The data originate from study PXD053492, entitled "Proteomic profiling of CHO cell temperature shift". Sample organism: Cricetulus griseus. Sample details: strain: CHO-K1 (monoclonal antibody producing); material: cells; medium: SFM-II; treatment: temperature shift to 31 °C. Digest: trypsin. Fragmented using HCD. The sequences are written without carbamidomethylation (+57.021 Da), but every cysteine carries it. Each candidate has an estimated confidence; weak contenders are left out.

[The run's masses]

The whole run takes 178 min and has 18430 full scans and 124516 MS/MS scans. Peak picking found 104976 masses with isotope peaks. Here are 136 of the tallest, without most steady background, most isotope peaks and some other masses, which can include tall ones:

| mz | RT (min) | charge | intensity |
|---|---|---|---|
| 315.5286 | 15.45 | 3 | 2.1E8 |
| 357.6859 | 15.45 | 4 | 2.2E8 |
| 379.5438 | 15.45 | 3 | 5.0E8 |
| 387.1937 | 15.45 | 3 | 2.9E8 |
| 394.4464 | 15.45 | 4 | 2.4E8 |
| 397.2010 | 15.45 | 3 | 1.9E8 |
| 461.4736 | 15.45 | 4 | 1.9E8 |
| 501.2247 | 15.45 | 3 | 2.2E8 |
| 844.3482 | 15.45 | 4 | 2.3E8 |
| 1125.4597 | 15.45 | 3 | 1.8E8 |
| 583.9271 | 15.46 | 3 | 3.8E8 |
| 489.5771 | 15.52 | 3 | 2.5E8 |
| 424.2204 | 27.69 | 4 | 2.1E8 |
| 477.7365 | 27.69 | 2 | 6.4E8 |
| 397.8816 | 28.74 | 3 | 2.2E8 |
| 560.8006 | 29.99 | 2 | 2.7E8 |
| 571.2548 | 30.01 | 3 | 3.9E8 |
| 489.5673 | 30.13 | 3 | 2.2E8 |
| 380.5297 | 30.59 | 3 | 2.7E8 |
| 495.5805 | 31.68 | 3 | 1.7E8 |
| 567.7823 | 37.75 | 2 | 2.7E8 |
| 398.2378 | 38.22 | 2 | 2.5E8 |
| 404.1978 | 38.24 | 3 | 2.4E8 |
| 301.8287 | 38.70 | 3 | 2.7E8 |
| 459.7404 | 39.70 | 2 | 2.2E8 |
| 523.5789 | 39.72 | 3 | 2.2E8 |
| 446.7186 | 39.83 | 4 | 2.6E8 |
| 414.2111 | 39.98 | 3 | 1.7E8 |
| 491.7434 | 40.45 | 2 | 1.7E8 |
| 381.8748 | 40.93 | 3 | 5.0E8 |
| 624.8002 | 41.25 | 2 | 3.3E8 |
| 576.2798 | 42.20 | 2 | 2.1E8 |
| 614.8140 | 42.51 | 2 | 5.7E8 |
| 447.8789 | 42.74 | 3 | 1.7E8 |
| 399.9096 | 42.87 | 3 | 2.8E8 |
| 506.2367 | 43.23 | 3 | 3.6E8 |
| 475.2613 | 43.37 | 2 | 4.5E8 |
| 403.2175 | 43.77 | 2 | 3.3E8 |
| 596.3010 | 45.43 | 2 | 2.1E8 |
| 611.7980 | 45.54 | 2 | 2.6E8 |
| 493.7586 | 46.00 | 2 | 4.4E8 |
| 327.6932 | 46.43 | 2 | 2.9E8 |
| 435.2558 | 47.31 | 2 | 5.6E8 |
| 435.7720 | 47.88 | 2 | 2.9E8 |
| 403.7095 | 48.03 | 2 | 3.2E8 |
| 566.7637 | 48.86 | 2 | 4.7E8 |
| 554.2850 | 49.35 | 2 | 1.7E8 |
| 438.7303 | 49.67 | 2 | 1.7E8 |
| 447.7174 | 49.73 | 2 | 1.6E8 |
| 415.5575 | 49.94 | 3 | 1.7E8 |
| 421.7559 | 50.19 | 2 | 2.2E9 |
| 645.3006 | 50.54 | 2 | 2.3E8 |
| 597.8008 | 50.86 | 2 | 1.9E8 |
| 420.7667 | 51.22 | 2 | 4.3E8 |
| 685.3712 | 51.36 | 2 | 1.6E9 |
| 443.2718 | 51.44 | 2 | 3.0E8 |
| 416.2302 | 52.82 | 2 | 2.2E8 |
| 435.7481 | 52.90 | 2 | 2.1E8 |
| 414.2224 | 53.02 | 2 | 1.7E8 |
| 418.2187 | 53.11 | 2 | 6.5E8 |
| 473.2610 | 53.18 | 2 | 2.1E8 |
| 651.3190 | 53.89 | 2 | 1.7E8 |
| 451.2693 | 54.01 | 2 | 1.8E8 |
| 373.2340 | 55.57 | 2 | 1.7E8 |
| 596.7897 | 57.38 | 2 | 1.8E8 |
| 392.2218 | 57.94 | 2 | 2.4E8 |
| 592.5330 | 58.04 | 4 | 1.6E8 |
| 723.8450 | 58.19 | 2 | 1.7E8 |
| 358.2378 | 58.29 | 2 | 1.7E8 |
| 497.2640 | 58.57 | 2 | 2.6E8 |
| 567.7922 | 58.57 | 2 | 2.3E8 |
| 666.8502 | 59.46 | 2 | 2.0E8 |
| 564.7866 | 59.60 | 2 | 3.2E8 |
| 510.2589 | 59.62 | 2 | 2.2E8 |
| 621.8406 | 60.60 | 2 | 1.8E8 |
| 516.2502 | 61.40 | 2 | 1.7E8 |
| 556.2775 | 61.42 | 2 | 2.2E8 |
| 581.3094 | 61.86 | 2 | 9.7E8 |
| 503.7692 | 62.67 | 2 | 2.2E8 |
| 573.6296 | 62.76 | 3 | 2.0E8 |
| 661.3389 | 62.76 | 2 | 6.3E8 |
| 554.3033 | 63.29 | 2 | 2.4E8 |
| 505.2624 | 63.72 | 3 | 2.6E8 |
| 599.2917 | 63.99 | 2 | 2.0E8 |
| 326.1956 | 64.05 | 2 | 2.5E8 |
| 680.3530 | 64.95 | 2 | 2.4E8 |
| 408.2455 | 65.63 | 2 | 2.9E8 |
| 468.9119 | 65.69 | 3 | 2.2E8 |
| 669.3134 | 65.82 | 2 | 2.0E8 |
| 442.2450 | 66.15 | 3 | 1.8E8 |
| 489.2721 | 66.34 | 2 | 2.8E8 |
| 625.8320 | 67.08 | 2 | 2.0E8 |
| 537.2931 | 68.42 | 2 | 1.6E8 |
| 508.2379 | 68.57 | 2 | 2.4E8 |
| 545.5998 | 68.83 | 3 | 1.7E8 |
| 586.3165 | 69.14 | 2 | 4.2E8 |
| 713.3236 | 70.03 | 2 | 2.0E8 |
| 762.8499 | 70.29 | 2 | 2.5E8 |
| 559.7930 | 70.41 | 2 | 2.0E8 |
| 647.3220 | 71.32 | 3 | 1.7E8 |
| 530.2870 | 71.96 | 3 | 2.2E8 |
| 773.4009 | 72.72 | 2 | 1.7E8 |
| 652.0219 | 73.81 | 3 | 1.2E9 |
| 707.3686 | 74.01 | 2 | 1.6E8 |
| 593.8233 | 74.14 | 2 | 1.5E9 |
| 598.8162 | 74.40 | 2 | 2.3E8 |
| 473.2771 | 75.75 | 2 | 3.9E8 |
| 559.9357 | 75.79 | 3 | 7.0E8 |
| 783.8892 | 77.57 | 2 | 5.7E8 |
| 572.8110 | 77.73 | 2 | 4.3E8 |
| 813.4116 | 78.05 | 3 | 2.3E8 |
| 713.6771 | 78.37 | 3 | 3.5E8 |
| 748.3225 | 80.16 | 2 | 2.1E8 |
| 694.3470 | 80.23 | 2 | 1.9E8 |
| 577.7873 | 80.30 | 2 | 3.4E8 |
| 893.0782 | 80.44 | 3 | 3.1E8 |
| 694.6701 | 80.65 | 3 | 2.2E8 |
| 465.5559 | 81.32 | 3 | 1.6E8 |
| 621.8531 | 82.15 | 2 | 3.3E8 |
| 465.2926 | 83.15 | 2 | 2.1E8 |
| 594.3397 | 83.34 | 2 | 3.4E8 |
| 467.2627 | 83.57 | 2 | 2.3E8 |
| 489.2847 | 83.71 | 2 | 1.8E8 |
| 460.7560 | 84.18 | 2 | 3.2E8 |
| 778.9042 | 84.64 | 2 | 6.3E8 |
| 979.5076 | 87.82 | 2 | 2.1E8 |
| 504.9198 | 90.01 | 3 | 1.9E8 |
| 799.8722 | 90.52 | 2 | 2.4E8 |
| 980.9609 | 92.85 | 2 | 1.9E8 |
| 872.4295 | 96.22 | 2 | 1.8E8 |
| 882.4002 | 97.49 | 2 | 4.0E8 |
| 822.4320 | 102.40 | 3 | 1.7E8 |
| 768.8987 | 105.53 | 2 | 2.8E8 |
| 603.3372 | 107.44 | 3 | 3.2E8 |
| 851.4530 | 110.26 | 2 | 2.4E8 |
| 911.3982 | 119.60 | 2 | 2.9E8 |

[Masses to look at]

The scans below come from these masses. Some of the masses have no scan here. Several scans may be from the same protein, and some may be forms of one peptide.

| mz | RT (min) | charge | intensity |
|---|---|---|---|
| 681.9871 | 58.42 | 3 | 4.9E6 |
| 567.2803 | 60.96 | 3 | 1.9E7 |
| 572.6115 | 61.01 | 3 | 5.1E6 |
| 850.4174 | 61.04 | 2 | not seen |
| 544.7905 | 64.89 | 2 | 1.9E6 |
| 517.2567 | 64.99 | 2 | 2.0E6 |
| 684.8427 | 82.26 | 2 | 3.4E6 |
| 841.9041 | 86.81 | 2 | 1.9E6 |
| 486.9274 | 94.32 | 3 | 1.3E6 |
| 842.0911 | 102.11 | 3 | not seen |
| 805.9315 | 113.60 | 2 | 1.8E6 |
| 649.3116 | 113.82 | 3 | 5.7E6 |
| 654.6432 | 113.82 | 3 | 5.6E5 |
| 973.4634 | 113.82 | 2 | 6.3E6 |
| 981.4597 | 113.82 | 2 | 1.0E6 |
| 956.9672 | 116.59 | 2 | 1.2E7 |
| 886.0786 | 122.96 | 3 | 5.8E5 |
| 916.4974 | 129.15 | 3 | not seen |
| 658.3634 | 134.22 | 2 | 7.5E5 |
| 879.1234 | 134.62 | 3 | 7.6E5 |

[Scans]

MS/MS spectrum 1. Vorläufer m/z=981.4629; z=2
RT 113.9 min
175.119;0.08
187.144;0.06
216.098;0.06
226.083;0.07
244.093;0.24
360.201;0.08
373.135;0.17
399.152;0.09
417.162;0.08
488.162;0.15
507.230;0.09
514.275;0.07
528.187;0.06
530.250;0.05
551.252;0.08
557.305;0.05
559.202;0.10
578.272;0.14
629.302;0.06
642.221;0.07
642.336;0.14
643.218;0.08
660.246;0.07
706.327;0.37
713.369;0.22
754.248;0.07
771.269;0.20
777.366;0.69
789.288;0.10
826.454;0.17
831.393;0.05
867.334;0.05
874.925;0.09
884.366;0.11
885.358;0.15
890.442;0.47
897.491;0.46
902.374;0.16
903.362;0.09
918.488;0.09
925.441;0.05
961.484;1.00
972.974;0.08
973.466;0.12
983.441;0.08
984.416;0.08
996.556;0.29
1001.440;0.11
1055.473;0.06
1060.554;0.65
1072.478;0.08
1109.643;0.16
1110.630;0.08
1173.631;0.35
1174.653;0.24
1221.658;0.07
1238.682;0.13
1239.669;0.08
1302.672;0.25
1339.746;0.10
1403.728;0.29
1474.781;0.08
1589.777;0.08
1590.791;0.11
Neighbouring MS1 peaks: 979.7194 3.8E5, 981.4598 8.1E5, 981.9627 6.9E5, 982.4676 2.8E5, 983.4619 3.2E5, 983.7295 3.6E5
Ion assignments:
175.119 y1
360.201 y3
507.230 y4
578.272 y5
706.327 y6
777.366 y7
890.442 y8
961.484 y9
1060.554 y10
1173.631 y11
1302.672 y12
1403.728 y13
1474.781 y14
1589.777 y15
244.093 b2
373.135 b3
488.162 b4
559.202 b5
660.246 b6
789.288 b7
902.374 b8
1001.440 b9
1072.478 b10
514.275 y5-CH4SO
642.336 y6-CH4SO
713.369 y7-CH4SO
826.454 y8-CH4SO
897.491 y9-CH4SO
996.556 y10-CH4SO
1109.643 y11-CH4SO
1238.682 y12-CH4SO
226.083 b2-H2O
643.218 b6-NH3
771.269 b7-H2O
884.366 b8-H2O
885.358 b8-NH3
983.441 b9-H2O
984.416 b9-NH3
216.098 a2
417.162 internal EDAT
1590.791 y15 isotope
Top candidate: NEEDATELVALAQAM[Oxidation]NAR [firm]
Source protein: Ubiquitin-like modifier-activating enzyme 1 (Uba1, G3IBG3)

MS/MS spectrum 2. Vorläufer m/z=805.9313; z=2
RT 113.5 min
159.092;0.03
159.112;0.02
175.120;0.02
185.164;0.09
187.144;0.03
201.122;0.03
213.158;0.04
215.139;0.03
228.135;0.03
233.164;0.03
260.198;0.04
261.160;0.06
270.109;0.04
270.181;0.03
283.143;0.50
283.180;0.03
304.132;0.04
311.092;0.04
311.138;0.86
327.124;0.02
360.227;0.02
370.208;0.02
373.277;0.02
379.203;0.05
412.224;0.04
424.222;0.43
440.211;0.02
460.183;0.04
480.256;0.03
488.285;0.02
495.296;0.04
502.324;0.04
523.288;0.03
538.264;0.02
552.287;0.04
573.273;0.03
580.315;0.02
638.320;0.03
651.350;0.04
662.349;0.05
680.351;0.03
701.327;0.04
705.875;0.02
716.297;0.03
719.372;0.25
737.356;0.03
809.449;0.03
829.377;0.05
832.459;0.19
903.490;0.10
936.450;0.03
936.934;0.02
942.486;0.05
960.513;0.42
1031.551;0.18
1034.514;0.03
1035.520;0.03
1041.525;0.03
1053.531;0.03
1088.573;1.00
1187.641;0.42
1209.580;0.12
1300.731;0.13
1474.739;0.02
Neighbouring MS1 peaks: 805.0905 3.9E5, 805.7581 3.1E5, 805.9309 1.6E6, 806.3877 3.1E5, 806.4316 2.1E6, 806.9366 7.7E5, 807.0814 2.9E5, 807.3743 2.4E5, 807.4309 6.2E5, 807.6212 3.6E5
Ion assignments:
260.198 y2
373.277 y3
502.324 y4
662.349 y5
719.372 y6
832.459 y7
903.490 y8
960.513 y9
1031.551 y10
1088.573 y11
1187.641 y12
1300.731 y13
311.138 b2
424.222 b3
523.288 b4
580.315 b5
651.350 b6
283.143 a2
495.296 a4
185.164 internal LV-CO
213.158 internal LV
228.135 internal VGA
233.164 internal FL-CO
261.160 internal FL
270.181 internal LVG
360.227 internal FLV
460.183 internal IGCE
Top candidate: YFLVGAGAIGCELLK [firm]
Source protein: Ubiquitin-like modifier-activating enzyme 1 (Uba1, G3IBG3)

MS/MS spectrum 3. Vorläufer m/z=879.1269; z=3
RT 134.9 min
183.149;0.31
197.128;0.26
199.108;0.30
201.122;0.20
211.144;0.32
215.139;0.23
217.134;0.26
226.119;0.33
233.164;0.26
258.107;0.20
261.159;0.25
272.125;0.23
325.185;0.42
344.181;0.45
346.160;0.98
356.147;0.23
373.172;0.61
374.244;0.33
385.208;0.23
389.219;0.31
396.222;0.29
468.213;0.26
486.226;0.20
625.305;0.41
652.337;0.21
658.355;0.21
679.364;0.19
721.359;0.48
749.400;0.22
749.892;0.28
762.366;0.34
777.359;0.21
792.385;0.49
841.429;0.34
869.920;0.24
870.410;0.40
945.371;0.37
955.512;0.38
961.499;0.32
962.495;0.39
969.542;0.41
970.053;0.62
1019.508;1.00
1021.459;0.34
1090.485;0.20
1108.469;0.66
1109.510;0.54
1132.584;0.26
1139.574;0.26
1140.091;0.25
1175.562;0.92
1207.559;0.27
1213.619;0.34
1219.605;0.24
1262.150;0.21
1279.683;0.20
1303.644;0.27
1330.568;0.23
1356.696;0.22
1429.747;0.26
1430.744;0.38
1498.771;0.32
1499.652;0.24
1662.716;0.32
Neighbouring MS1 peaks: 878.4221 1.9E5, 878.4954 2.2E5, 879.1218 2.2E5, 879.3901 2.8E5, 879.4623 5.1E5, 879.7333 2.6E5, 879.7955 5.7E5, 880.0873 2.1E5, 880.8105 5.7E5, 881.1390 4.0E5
Ion assignments:
721.359 y6
792.385 y7
962.495 y9
1019.508 y10
1132.584 y11
1279.683 y12
841.429 y25+++
201.122 b2
777.359 b8
961.499 b10
1356.696 b14
955.512 y10-CH4SO
Top candidate: LSYVAAGDLAPINAFIGGLAAQEVM[Oxidation]K [good]
Source protein: Ubiquitin-like modifier-activating enzyme 1 (Uba1, G3IBG3)

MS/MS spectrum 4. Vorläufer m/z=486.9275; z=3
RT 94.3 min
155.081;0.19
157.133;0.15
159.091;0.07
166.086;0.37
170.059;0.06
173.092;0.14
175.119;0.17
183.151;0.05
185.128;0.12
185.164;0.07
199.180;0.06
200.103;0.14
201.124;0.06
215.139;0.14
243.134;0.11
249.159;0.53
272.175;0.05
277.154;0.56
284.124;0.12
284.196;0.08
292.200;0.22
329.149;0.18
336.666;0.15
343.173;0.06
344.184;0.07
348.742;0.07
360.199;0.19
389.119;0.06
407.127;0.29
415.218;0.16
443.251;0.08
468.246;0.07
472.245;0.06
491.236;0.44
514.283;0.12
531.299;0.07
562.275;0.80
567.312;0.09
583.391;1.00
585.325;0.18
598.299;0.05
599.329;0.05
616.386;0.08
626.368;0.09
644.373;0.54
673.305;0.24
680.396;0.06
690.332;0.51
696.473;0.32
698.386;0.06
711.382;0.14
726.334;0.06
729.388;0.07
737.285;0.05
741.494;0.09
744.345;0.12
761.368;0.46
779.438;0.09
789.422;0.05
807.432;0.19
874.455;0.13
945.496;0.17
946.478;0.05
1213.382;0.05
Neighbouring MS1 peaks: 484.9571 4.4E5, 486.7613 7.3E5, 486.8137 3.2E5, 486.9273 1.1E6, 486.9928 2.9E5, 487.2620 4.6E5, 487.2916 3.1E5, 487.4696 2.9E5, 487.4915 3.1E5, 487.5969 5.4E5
Ion assignments:
175.119 y1
360.199 y3
491.236 y4
562.275 y5
690.332 y6
761.368 y7
874.455 y8
945.496 y9
173.092 b2
415.218 b4
514.283 b5
585.325 b6
343.173 y3-NH3
673.305 y6-NH3
744.345 y7-NH3
155.081 b2-H2O
284.124 b3-H2O
567.312 b6-H2O
680.396 b7-H2O
284.196 internal LVA
344.184 internal TEL
443.251 internal TELV
Top candidate: ATELVALAQAMNAR [firm]
Source protein: Ubiquitin-like modifier-activating enzyme 1 (Uba1, G3IBG3)

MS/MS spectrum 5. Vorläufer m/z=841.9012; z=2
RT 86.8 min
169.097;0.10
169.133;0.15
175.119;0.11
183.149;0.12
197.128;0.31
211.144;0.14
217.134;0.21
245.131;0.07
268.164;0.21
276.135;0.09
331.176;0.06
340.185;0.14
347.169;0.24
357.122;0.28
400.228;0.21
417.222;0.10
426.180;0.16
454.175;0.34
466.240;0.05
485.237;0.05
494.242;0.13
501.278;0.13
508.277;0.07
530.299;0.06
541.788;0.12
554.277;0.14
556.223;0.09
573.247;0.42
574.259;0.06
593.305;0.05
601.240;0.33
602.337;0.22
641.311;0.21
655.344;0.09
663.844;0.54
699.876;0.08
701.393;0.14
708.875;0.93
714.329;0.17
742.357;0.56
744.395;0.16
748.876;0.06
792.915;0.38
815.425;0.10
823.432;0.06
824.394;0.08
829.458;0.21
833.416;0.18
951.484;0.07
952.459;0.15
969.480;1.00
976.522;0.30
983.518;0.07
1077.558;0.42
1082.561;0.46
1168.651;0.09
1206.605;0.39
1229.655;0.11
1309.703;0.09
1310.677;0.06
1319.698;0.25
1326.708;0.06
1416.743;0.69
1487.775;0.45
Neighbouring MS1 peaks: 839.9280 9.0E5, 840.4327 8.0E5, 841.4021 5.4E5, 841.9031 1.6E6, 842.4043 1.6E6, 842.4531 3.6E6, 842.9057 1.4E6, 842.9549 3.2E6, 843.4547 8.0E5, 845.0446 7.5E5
Ion assignments:
175.119 y1
417.222 y3
554.277 y4
641.311 y5
742.357 y6
969.480 y8
485.237 y8++
1082.561 y9
541.788 y9++
1229.655 y10
1326.708 y11
663.844 y11++
357.122 b3
454.175 b4
601.240 b5
714.329 b6
823.432 y7-H2O
824.394 y7-NH3
951.484 y8-H2O
952.459 y8-NH3
655.344 y11-NH3++
426.180 a4
573.247 a5
Top candidate: [Gln->pyro-Glu]-QMNPFIQVTSHQNR [firm]
Source protein: Ubiquitin-like modifier-activating enzyme 1 (Uba1, G3IBG3)
Looks chimeric with: VPAPLETFQVTTPQR (2+), giving b2 197.128, b3 268.164, y3 400.228, y4 501.278, y6 701.393, y8 976.522, b9 983.518, y10 1206.605, y11 1319.698, y12 1416.743, y13 1487.775

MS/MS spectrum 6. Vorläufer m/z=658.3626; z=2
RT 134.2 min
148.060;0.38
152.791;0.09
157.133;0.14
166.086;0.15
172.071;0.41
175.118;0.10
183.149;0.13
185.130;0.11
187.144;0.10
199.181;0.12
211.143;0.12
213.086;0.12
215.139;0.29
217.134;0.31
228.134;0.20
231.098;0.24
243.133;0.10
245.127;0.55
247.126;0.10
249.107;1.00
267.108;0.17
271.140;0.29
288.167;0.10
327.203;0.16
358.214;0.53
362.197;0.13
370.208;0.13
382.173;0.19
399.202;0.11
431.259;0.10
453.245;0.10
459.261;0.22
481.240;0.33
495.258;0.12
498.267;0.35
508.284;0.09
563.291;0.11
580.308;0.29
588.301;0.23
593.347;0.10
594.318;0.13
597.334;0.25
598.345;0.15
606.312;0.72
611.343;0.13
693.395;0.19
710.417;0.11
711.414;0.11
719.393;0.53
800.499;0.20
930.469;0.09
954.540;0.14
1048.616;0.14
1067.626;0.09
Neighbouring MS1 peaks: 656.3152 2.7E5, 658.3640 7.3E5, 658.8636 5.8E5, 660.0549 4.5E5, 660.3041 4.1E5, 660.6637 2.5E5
Ion assignments:
148.060 y1
249.107 y2
362.197 y3
606.312 y5
719.393 y6
172.071 b2
271.140 b3
399.202 b4
498.267 b5
597.334 b6
710.417 b7
954.540 b9
1067.626 b10
231.098 y2-H2O
588.301 y5-H2O
382.173 b4-NH3
481.240 b5-NH3
580.308 b6-NH3
693.395 b7-NH3
183.149 internal IP-CO
187.144 internal LT-CO
211.143 internal IP
215.139 internal LT
217.134 internal PF-CO
228.134 internal VQ
245.127 internal PF
327.203 internal VQV
358.214 internal IPF
459.261 internal PFLT
Top candidate: GNVQVVIPFLTE [firm]
Source protein: Ubiquitin-like modifier-activating enzyme 1 (Uba1, G3IBG3)

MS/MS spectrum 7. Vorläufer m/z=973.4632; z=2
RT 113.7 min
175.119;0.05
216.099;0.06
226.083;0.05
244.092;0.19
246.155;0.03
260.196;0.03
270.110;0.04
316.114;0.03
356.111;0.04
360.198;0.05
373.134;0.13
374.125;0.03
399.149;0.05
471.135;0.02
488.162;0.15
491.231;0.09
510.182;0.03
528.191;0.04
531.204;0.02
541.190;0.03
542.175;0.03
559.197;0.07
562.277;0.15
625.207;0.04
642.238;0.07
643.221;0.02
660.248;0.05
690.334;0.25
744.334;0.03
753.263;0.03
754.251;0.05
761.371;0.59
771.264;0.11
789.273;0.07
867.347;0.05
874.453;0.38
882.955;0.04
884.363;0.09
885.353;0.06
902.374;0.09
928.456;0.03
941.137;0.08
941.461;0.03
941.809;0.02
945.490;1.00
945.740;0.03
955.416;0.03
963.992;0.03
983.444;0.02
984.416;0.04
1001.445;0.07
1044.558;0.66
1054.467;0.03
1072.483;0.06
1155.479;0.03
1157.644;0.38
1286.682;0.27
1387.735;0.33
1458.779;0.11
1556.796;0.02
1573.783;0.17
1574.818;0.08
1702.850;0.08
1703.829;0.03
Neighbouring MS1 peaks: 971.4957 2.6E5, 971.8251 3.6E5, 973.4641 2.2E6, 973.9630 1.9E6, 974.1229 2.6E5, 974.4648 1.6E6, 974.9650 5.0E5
Against scan 1, this peptide measures about 16.00 Da lighter. Recurring here: that scan's b4, b5, b6, b8, b9, b10, y1 and y3. Shifted by that mass: scan 1's y5 to 562.277, y6 to 690.334, y7 to 761.371, y8 to 874.453, y9 to 945.490.
Ion assignments:
175.119 y1
246.155 y2
360.198 y3
562.277 y5
690.334 y6
761.371 y7
874.453 y8
945.490 y9
1044.558 y10
1157.644 y11
1286.682 y12
1387.735 y13
1458.779 y14
1573.783 y15
1702.850 y16
244.092 b2
373.134 b3
488.162 b4
559.197 b5
660.248 b6
902.374 b8
1001.445 b9
1072.483 b10
928.456 y9-NH3
226.083 b2-H2O
356.111 b3-NH3
471.135 b4-NH3
541.190 b5-H2O
542.175 b5-NH3
642.238 b6-H2O
643.221 b6-NH3
884.363 b8-H2O
885.353 b8-NH3
984.416 b9-NH3
1054.467 b10-H2O
216.099 a2
531.204 a5
316.114 internal EDA
Top candidate: NEEDATELVALAQAMNAR [firm]
Source protein: Ubiquitin-like modifier-activating enzyme 1 (Uba1, G3IBG3)

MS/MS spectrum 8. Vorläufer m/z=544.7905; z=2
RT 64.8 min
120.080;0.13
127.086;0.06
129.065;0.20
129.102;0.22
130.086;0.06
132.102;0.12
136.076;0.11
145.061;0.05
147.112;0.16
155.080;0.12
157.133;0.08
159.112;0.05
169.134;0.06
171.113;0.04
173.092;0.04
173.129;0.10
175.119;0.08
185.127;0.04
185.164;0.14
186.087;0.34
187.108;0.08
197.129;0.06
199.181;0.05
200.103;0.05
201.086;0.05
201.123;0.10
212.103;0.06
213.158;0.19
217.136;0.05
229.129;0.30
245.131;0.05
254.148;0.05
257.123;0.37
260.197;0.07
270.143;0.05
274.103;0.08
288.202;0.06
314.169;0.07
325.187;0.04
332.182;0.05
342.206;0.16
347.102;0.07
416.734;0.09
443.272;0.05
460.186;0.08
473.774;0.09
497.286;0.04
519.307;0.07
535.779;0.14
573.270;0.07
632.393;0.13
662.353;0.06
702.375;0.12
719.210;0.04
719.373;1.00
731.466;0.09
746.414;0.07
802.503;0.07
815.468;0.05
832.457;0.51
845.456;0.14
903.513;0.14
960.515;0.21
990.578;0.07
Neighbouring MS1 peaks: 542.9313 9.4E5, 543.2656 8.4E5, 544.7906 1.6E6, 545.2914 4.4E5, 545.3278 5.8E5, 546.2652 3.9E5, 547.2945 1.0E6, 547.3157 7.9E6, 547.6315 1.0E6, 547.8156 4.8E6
Compared with scan 2, this peptide measures about 522.28 Da lighter. Recurring here: scan 2's y2, y5, y6, y7 and y9. Shifted by that mass: that scan's b6 to 129.065 (b2 here).
Ion assignments:
147.112 y1
260.197 y2
662.353 y5
719.373 y6
832.457 y7
416.734 y7++
960.515 y9
129.065 b2
186.087 b3
257.123 b4
129.102 y1-H2O
130.086 y1-NH3
229.129 a4
535.779 p-H2O++
157.133 internal AI-CO
171.113 internal IG
185.127 internal AI
200.103 internal AGA
347.102 internal GCE
460.186 internal IGCE
Top candidate: GAGAIGCELLK [firm]
Source protein: Ubiquitin-like modifier-activating enzyme 1 (Uba1, G3IBG3)

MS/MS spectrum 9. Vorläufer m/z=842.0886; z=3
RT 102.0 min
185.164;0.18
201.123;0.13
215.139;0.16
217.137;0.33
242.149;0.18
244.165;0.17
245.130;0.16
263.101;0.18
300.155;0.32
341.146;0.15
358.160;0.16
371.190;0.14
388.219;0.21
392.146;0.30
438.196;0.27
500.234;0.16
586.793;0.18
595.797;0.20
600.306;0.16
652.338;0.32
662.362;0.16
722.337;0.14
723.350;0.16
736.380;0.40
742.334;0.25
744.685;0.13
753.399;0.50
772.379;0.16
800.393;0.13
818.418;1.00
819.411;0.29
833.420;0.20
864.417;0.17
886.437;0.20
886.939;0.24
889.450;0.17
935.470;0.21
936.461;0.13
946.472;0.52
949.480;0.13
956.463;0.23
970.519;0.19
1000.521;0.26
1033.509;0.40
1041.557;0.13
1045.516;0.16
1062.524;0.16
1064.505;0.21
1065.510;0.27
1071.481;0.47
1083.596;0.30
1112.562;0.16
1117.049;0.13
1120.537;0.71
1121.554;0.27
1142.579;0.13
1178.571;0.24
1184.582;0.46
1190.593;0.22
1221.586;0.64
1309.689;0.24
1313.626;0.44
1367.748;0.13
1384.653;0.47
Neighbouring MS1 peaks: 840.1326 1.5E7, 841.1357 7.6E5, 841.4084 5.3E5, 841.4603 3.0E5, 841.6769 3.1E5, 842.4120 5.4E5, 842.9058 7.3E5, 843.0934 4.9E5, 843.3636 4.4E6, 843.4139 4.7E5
Ion assignments:
244.165 y2
388.219 y4
818.418 y7
889.450 y8
946.472 y9
1033.509 y10
1120.537 y11
1221.586 y12
886.437 y17++
242.149 b2
753.399 b6
1062.524 b9
1190.593 b10
595.797 b10++
652.338 b11++
371.190 y4-NH3
800.393 y7-H2O
723.350 y14-NH3++
736.380 b6-NH3
833.420 b7-NH3
1045.516 b9-NH3
586.793 b10-H2O++
215.139 internal LT
245.130 internal FP
341.146 internal PDQ
438.196 internal PPDQ
886.939 y17++ isotope
Top candidate: QLLHNFPPDQLTSSGAPFWSGPK [firm]
Source protein: Ubiquitin-like modifier-activating enzyme 1 (Uba1, G3IBG3)

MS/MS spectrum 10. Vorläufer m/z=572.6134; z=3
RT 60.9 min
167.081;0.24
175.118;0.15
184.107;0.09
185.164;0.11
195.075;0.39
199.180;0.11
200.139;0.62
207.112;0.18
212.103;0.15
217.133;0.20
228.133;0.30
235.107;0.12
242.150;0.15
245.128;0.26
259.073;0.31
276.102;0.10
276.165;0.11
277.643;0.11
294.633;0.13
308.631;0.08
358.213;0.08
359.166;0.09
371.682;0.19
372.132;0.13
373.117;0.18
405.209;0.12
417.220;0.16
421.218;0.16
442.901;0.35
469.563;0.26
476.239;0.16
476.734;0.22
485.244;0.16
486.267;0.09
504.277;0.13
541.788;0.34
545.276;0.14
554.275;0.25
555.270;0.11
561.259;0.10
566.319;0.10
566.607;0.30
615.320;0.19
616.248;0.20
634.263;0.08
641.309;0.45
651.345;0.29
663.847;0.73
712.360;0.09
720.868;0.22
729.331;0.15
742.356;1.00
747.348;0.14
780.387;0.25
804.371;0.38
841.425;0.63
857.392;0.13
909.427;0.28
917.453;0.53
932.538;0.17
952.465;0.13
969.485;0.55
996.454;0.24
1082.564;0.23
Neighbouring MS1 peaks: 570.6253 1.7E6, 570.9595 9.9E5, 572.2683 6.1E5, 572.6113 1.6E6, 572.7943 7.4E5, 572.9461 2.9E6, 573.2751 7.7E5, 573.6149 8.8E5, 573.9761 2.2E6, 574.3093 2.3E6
Relative to scan 5, this peptide measures about 33.03 Da heavier. The peaks in common include that scan's y4, y5, y6, y8, y8++, y9, y9++ and y11++. Moved by the same mass: that scan's b5 to 634.263, b6 to 747.348.
Ion assignments:
175.118 y1
417.220 y3
554.275 y4
277.643 y4++
641.309 y5
742.356 y6
371.682 y6++
841.425 y7
421.218 y7++
969.485 y8
485.244 y8++
1082.564 y9
541.788 y9++
615.320 y10++
663.847 y11++
442.901 y11+++
720.868 y12++
276.102 b2
634.263 b5
747.348 b6
952.465 y8-NH3
476.239 y8-H2O++
476.734 y8-NH3++
712.360 y12-NH3++
212.103 b2-CH4SO
259.073 b2-NH3
372.132 b3-H2O
373.117 b3-NH3
616.248 b5-H2O
729.331 b6-H2O
857.392 b7-H2O
566.607 p-H2O+++
200.139 internal QV-CO
217.133 internal PF-CO
228.133 internal QV
242.150 internal IQ
245.128 internal PF
358.213 internal PFI
486.267 internal PFIQ
Top candidate: QM[Oxidation]NPFIQVTSHQNR [firm]
Source protein: Ubiquitin-like modifier-activating enzyme 1 (Uba1, G3IBG3)
Looks chimeric with: FSEEFVETR (2+), giving b2 235.107, y2 276.165, y3 405.209, y4 504.277, y5 651.345, y6 780.387, y7 909.427, y8 996.454

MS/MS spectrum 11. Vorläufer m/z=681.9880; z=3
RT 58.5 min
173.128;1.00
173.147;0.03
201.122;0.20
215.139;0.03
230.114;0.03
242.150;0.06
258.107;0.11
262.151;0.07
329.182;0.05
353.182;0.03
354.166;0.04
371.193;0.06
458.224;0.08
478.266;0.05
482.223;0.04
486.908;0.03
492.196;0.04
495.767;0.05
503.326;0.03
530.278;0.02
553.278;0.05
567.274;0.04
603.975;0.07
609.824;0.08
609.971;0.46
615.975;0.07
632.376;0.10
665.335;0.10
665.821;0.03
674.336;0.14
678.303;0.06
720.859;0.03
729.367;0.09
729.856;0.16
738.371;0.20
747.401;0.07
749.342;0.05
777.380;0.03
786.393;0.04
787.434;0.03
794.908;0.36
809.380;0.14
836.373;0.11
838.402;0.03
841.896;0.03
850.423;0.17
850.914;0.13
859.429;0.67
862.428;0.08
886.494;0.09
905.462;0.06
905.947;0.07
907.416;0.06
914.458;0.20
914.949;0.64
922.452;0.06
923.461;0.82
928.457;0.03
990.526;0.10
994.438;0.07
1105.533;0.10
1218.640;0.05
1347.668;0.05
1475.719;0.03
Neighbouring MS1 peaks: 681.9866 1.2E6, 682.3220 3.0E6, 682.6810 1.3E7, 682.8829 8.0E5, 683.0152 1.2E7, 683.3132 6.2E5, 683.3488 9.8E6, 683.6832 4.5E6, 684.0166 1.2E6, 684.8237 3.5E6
Ion assignments:
262.151 y2
492.196 y4
678.303 y6
749.342 y7
836.373 y8
907.416 y9
994.438 y10
809.380 b7
922.452 b8
Top candidate: IHVSDQELQSASASVDDSR [good]
Source protein: Ubiquitin-like modifier-activating enzyme 1 (Uba1, G3IBG3)

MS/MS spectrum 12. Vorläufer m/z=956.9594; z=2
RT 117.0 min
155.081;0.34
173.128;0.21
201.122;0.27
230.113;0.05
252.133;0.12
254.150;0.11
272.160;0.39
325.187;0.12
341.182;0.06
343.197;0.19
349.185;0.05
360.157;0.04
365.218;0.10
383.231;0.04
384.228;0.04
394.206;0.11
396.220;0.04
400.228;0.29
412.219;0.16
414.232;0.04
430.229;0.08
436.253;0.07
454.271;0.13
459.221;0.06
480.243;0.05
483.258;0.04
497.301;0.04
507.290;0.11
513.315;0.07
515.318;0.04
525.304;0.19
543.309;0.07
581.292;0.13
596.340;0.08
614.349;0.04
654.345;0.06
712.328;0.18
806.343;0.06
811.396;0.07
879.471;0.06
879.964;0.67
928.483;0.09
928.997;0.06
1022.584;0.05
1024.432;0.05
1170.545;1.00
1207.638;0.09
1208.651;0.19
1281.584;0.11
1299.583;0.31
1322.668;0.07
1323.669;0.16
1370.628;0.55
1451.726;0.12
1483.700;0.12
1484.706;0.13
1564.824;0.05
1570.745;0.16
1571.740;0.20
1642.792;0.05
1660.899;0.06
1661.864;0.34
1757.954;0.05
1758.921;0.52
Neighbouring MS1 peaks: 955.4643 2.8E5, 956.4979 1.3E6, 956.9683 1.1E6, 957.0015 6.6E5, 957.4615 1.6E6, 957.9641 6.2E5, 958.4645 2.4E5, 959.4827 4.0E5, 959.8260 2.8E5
Ion assignments:
365.218 y3
480.243 y4
581.292 y5
712.328 y6
811.396 y7
1170.545 y10
1299.583 y11
1370.628 y12
1483.700 y13
1570.745 y14
201.122 b2
272.160 b3
343.197 b4
430.229 b5
543.309 b6
614.349 b7
1281.584 y11-H2O
254.150 b3-H2O
325.187 b4-H2O
412.219 b5-H2O
525.304 b6-H2O
596.340 b7-H2O
173.128 a2
515.318 a6
230.113 internal AAS
360.157 internal PDF
459.221 internal PDFV
1484.706 y13 isotope
1571.740 y14 isotope
Top candidate: SLAASLAEPDFVMTDFAK [good]
Source protein: Ubiquitin-like modifier-activating enzyme 1 (Uba1, G3IBG3)

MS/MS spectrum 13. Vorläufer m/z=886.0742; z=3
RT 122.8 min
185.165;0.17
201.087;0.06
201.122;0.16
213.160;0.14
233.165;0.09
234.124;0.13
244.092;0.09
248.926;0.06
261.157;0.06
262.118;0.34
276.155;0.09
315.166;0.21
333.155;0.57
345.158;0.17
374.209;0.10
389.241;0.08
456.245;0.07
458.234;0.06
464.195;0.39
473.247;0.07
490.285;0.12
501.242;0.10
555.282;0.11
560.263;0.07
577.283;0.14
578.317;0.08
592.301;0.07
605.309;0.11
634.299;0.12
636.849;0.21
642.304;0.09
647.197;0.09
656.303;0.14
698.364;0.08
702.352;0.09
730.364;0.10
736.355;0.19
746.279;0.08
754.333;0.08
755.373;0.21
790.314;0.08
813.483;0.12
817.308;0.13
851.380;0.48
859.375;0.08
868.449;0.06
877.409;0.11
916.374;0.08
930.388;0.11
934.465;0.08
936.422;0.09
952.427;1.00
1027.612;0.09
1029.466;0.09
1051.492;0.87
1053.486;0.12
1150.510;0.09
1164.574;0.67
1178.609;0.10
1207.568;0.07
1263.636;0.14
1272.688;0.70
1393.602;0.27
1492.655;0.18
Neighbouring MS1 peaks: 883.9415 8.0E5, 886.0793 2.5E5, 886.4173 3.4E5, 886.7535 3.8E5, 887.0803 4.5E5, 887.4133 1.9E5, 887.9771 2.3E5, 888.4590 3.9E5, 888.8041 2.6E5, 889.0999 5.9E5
Ion assignments:
276.155 y2
389.241 y3
490.285 y4
605.309 y5
736.355 y6
851.380 y7
952.427 y8
1051.492 y9
1164.574 y10
1263.636 y11
262.118 b2
333.155 b3
464.195 b4
577.283 b5
634.299 b6
1150.510 b11
1393.602 b14
1492.655 b15
560.263 b5-NH3
730.364 b7-NH3
234.124 a2
185.165 internal VI-CO
201.122 internal VT
213.160 internal VI
244.092 internal GEG
Top candidate: NFAMIGLGCGEGGEVIVTDMDTIEK [firm]
Source protein: Ubiquitin-like modifier-activating enzyme 1 (Uba1, G3IBG3)

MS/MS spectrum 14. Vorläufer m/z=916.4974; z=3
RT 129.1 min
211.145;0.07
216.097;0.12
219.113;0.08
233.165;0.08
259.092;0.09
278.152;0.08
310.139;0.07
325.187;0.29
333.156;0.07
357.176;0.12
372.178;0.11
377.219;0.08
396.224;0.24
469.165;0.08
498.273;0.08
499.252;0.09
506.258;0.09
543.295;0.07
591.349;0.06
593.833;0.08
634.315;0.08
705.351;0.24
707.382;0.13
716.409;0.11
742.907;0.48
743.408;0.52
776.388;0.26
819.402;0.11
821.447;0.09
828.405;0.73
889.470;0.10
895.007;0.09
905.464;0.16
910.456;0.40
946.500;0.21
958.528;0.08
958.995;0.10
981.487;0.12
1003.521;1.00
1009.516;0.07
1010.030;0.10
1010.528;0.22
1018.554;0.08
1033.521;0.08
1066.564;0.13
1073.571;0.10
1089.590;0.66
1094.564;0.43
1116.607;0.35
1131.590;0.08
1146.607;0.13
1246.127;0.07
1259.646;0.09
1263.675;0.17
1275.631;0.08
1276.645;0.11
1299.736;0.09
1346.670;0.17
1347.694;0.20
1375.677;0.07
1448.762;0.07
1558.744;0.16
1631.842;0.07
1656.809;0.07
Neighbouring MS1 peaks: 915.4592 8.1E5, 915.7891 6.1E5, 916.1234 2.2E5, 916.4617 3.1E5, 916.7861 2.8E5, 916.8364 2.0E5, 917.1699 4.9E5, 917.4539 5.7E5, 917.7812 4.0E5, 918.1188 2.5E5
Ion assignments:
278.152 y2
377.219 y3
506.258 y4
634.315 y5
705.351 y6
776.388 y7
889.470 y8
946.500 y9
1003.521 y10
1116.607 y11
1263.675 y12
1448.762 y14
591.349 b5
905.464 b9
1018.554 b10
1089.590 b11
593.833 b12++
1299.736 b13
707.382 b14++
742.907 b15++
821.447 y16-NH3++
716.409 b7-NH3
211.145 internal PI
219.113 internal AF
325.187 internal PIN
333.156 internal NAF
396.224 internal APIN
543.295 internal PINAF
743.408 b15++ isotope
Top candidate: KLSYVAAGDLAPINAFIGGLAAQEVMK [firm]
Source protein: Ubiquitin-like modifier-activating enzyme 1 (Uba1, G3IBG3)
Looks chimeric with: AGLDITHICLPPDSGEDEIVDEILK (3+), giving b4 357.176, y9 1073.571, b10 1094.564, y12 1346.670, y14 1558.744

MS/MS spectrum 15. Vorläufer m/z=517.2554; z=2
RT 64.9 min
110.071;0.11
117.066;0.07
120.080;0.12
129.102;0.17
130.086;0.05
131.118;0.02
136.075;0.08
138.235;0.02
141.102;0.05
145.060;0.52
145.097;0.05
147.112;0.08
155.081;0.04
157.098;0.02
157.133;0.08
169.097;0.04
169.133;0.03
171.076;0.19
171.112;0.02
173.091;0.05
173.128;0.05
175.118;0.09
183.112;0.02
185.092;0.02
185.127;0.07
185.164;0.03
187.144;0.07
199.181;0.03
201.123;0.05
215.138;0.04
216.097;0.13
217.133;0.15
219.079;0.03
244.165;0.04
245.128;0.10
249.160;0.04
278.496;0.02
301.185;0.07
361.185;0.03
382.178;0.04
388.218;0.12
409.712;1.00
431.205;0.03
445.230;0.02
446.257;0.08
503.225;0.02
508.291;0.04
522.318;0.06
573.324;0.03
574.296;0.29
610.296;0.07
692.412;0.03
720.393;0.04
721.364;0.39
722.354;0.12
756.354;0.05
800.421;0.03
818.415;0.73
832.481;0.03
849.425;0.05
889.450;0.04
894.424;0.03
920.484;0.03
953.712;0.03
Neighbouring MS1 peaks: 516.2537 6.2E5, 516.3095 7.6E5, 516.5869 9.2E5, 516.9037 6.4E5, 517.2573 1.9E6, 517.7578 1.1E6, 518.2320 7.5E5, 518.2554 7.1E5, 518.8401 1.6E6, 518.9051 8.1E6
Compared with scan 9, the neutral mass is about 1490.75 Da lighter. Recurring here: that scan's y2, y4, y7 and y8.
Ion assignments:
147.112 y1
244.165 y2
301.185 y3
388.218 y4
574.296 y5
721.364 y6
361.185 y6++
818.415 y7
409.712 y7++
889.450 y8
445.230 y8++
145.060 b2
216.097 b3
129.102 y1-H2O
130.086 y1-NH3
117.066 a2
141.102 internal AP-CO
155.081 internal GP
169.097 internal AP
217.133 internal PF-CO
245.128 internal PF
431.205 internal PFW
120.080 immonium F
Top candidate: SGAPFWSGPK [firm]
Source protein: Ubiquitin-like modifier-activating enzyme 1 (Uba1, G3IBG3)

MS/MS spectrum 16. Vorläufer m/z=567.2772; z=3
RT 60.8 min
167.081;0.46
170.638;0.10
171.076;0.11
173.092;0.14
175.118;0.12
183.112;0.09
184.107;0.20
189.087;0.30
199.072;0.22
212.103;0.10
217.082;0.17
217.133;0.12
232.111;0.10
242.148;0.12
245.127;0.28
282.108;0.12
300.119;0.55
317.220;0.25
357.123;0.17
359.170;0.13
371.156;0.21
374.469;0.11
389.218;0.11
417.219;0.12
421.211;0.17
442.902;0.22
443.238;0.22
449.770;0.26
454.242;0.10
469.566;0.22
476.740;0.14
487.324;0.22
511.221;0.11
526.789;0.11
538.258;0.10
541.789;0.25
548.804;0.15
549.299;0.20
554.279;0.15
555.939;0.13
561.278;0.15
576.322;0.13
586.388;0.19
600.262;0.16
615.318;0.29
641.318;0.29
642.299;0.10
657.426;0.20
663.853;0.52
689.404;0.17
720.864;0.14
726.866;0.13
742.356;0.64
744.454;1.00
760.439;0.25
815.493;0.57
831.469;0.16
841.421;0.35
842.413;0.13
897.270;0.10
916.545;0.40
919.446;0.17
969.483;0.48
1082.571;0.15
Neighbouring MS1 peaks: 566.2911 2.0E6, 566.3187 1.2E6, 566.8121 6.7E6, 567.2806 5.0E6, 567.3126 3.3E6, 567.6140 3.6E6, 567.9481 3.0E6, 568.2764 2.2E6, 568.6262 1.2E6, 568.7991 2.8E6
Relative to scan 10, the neutral mass is about 16.01 Da lighter. The peaks in common include scan 10's y7++, y8, y9, y9++, y10++, y11++, y11+++ and y12++.
Ion assignments:
175.118 y1
417.219 y3
554.279 y4
641.318 y5
742.356 y6
841.421 y7
421.211 y7++
969.483 y8
1082.571 y9
541.789 y9++
615.318 y10++
663.853 y11++
442.902 y11+++
720.864 y12++
476.740 y8-NH3++
357.123 b3-NH3
600.262 b5-H2O
232.111 a2
561.278 p-H2O+++
359.170 internal NPF
389.218 internal FIQ
443.238 y11+++ isotope
Top candidate: QMNPFIQVTSHQNR [firm]
Source protein: Ubiquitin-like modifier-activating enzyme 1 (Uba1, G3IBG3)
Looks chimeric with: DTTASAVAVGLK (2+), giving b2 217.082, y3 317.220, y5 487.324, y6 586.388, y7 657.426, y8 744.454, y9 815.493, y10 916.545

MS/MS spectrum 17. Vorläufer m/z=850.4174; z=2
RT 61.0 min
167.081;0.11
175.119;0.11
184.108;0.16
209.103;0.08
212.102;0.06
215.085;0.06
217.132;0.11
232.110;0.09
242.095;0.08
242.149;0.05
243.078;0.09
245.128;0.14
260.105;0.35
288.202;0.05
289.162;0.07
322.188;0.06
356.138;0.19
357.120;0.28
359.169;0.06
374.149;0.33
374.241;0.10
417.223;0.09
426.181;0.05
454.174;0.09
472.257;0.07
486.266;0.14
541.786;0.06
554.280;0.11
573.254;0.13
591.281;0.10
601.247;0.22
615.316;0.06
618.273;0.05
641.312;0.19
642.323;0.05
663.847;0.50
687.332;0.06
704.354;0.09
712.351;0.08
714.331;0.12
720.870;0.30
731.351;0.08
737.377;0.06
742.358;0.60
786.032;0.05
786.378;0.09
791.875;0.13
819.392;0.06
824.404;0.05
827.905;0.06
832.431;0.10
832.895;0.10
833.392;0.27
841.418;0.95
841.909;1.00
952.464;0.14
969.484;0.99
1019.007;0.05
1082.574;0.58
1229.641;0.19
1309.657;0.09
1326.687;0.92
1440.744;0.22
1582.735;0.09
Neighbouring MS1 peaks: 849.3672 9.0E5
Same neutral mass as scan 16, at another charge and at about the same time. Recurring here: that scan's y6, y7, y8, y9, y9++, y10++, y11++ and y12++.
Ion assignments:
175.119 y1
289.162 y2
417.223 y3
554.280 y4
641.312 y5
742.358 y6
841.418 y7
969.484 y8
1082.574 y9
541.786 y9++
1229.641 y10
615.316 y10++
1326.687 y11
663.847 y11++
1440.744 y12
720.870 y12++
786.378 y13++
260.105 b2
374.149 b3
618.273 b5
731.351 b6
642.323 b11++
824.404 y7-NH3
952.464 y8-NH3
1309.657 y11-NH3
712.351 y12-NH3++
242.095 b2-H2O
243.078 b2-NH3
356.138 b3-H2O
357.120 b3-NH3
454.174 b4-NH3
601.247 b5-NH3
714.331 b6-NH3
232.110 a2
841.909 p-NH3++
184.108 internal NP-CO
212.102 internal NP
217.132 internal PF-CO
242.149 internal IQ
245.128 internal PF
359.169 internal NPF
472.257 internal NPFI
Top candidate: QMNPFIQVTSHQNR [firm]
Source protein: Ubiquitin-like modifier-activating enzyme 1 (Uba1, G3IBG3)

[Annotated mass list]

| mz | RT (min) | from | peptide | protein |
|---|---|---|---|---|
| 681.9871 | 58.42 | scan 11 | IHVSDQELQSASASVDDSR | Uba1 |
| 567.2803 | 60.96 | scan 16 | QMNPFIQVTSHQNR | Uba1 |
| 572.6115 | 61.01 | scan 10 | QM[Oxidation]NPFIQVTSHQNR | Uba1 |
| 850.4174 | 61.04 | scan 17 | QMNPFIQVTSHQNR | Uba1 |
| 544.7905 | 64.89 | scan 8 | GAGAIGCELLK | Uba1 |
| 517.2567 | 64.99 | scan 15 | SGAPFWSGPK | Uba1 |
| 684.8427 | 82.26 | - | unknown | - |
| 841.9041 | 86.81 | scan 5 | [Gln->pyro-Glu]-QMNPFIQVTSHQNR | Uba1 |
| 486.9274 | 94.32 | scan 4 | ATELVALAQAMNAR | Uba1 |
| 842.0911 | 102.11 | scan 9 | QLLHNFPPDQLTSSGAPFWSGPK | Uba1 |
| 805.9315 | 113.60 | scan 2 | YFLVGAGAIGCELLK | Uba1 |
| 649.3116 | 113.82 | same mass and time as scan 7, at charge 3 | NEEDATELVALAQAMNAR | Uba1 |
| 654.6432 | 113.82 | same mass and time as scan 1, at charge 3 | NEEDATELVALAQAM[Oxidation]NAR | Uba1 |
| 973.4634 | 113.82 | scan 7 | NEEDATELVALAQAMNAR | Uba1 |
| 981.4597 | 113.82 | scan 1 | NEEDATELVALAQAM[Oxidation]NAR | Uba1 |
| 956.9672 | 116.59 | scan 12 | SLAASLAEPDFVMTDFAK | Uba1 |
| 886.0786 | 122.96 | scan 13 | NFAMIGLGCGEGGEVIVTDMDTIEK | Uba1 |
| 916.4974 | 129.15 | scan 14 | KLSYVAAGDLAPINAFIGGLAAQEVMK | Uba1 |
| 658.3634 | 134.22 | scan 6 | GNVQVVIPFLTE | Uba1 |
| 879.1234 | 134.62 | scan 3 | LSYVAAGDLAPINAFIGGLAAQEVM[Oxidation]K | Uba1 |

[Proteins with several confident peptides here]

- Scans 1, 2, 3, 4, 5, 6, 7, 8, 9, 10, 11, 12, 13, 14, 15, 16 and 17: 13 peptides of Ubiquitin-like modifier-activating enzyme 1 (Uba1, G3IBG3). These scans cover residues 305-322, 351-368, 385-411, 471-510, 538-551, 605-616, 724-746 and 807-825 of its 1058 residues.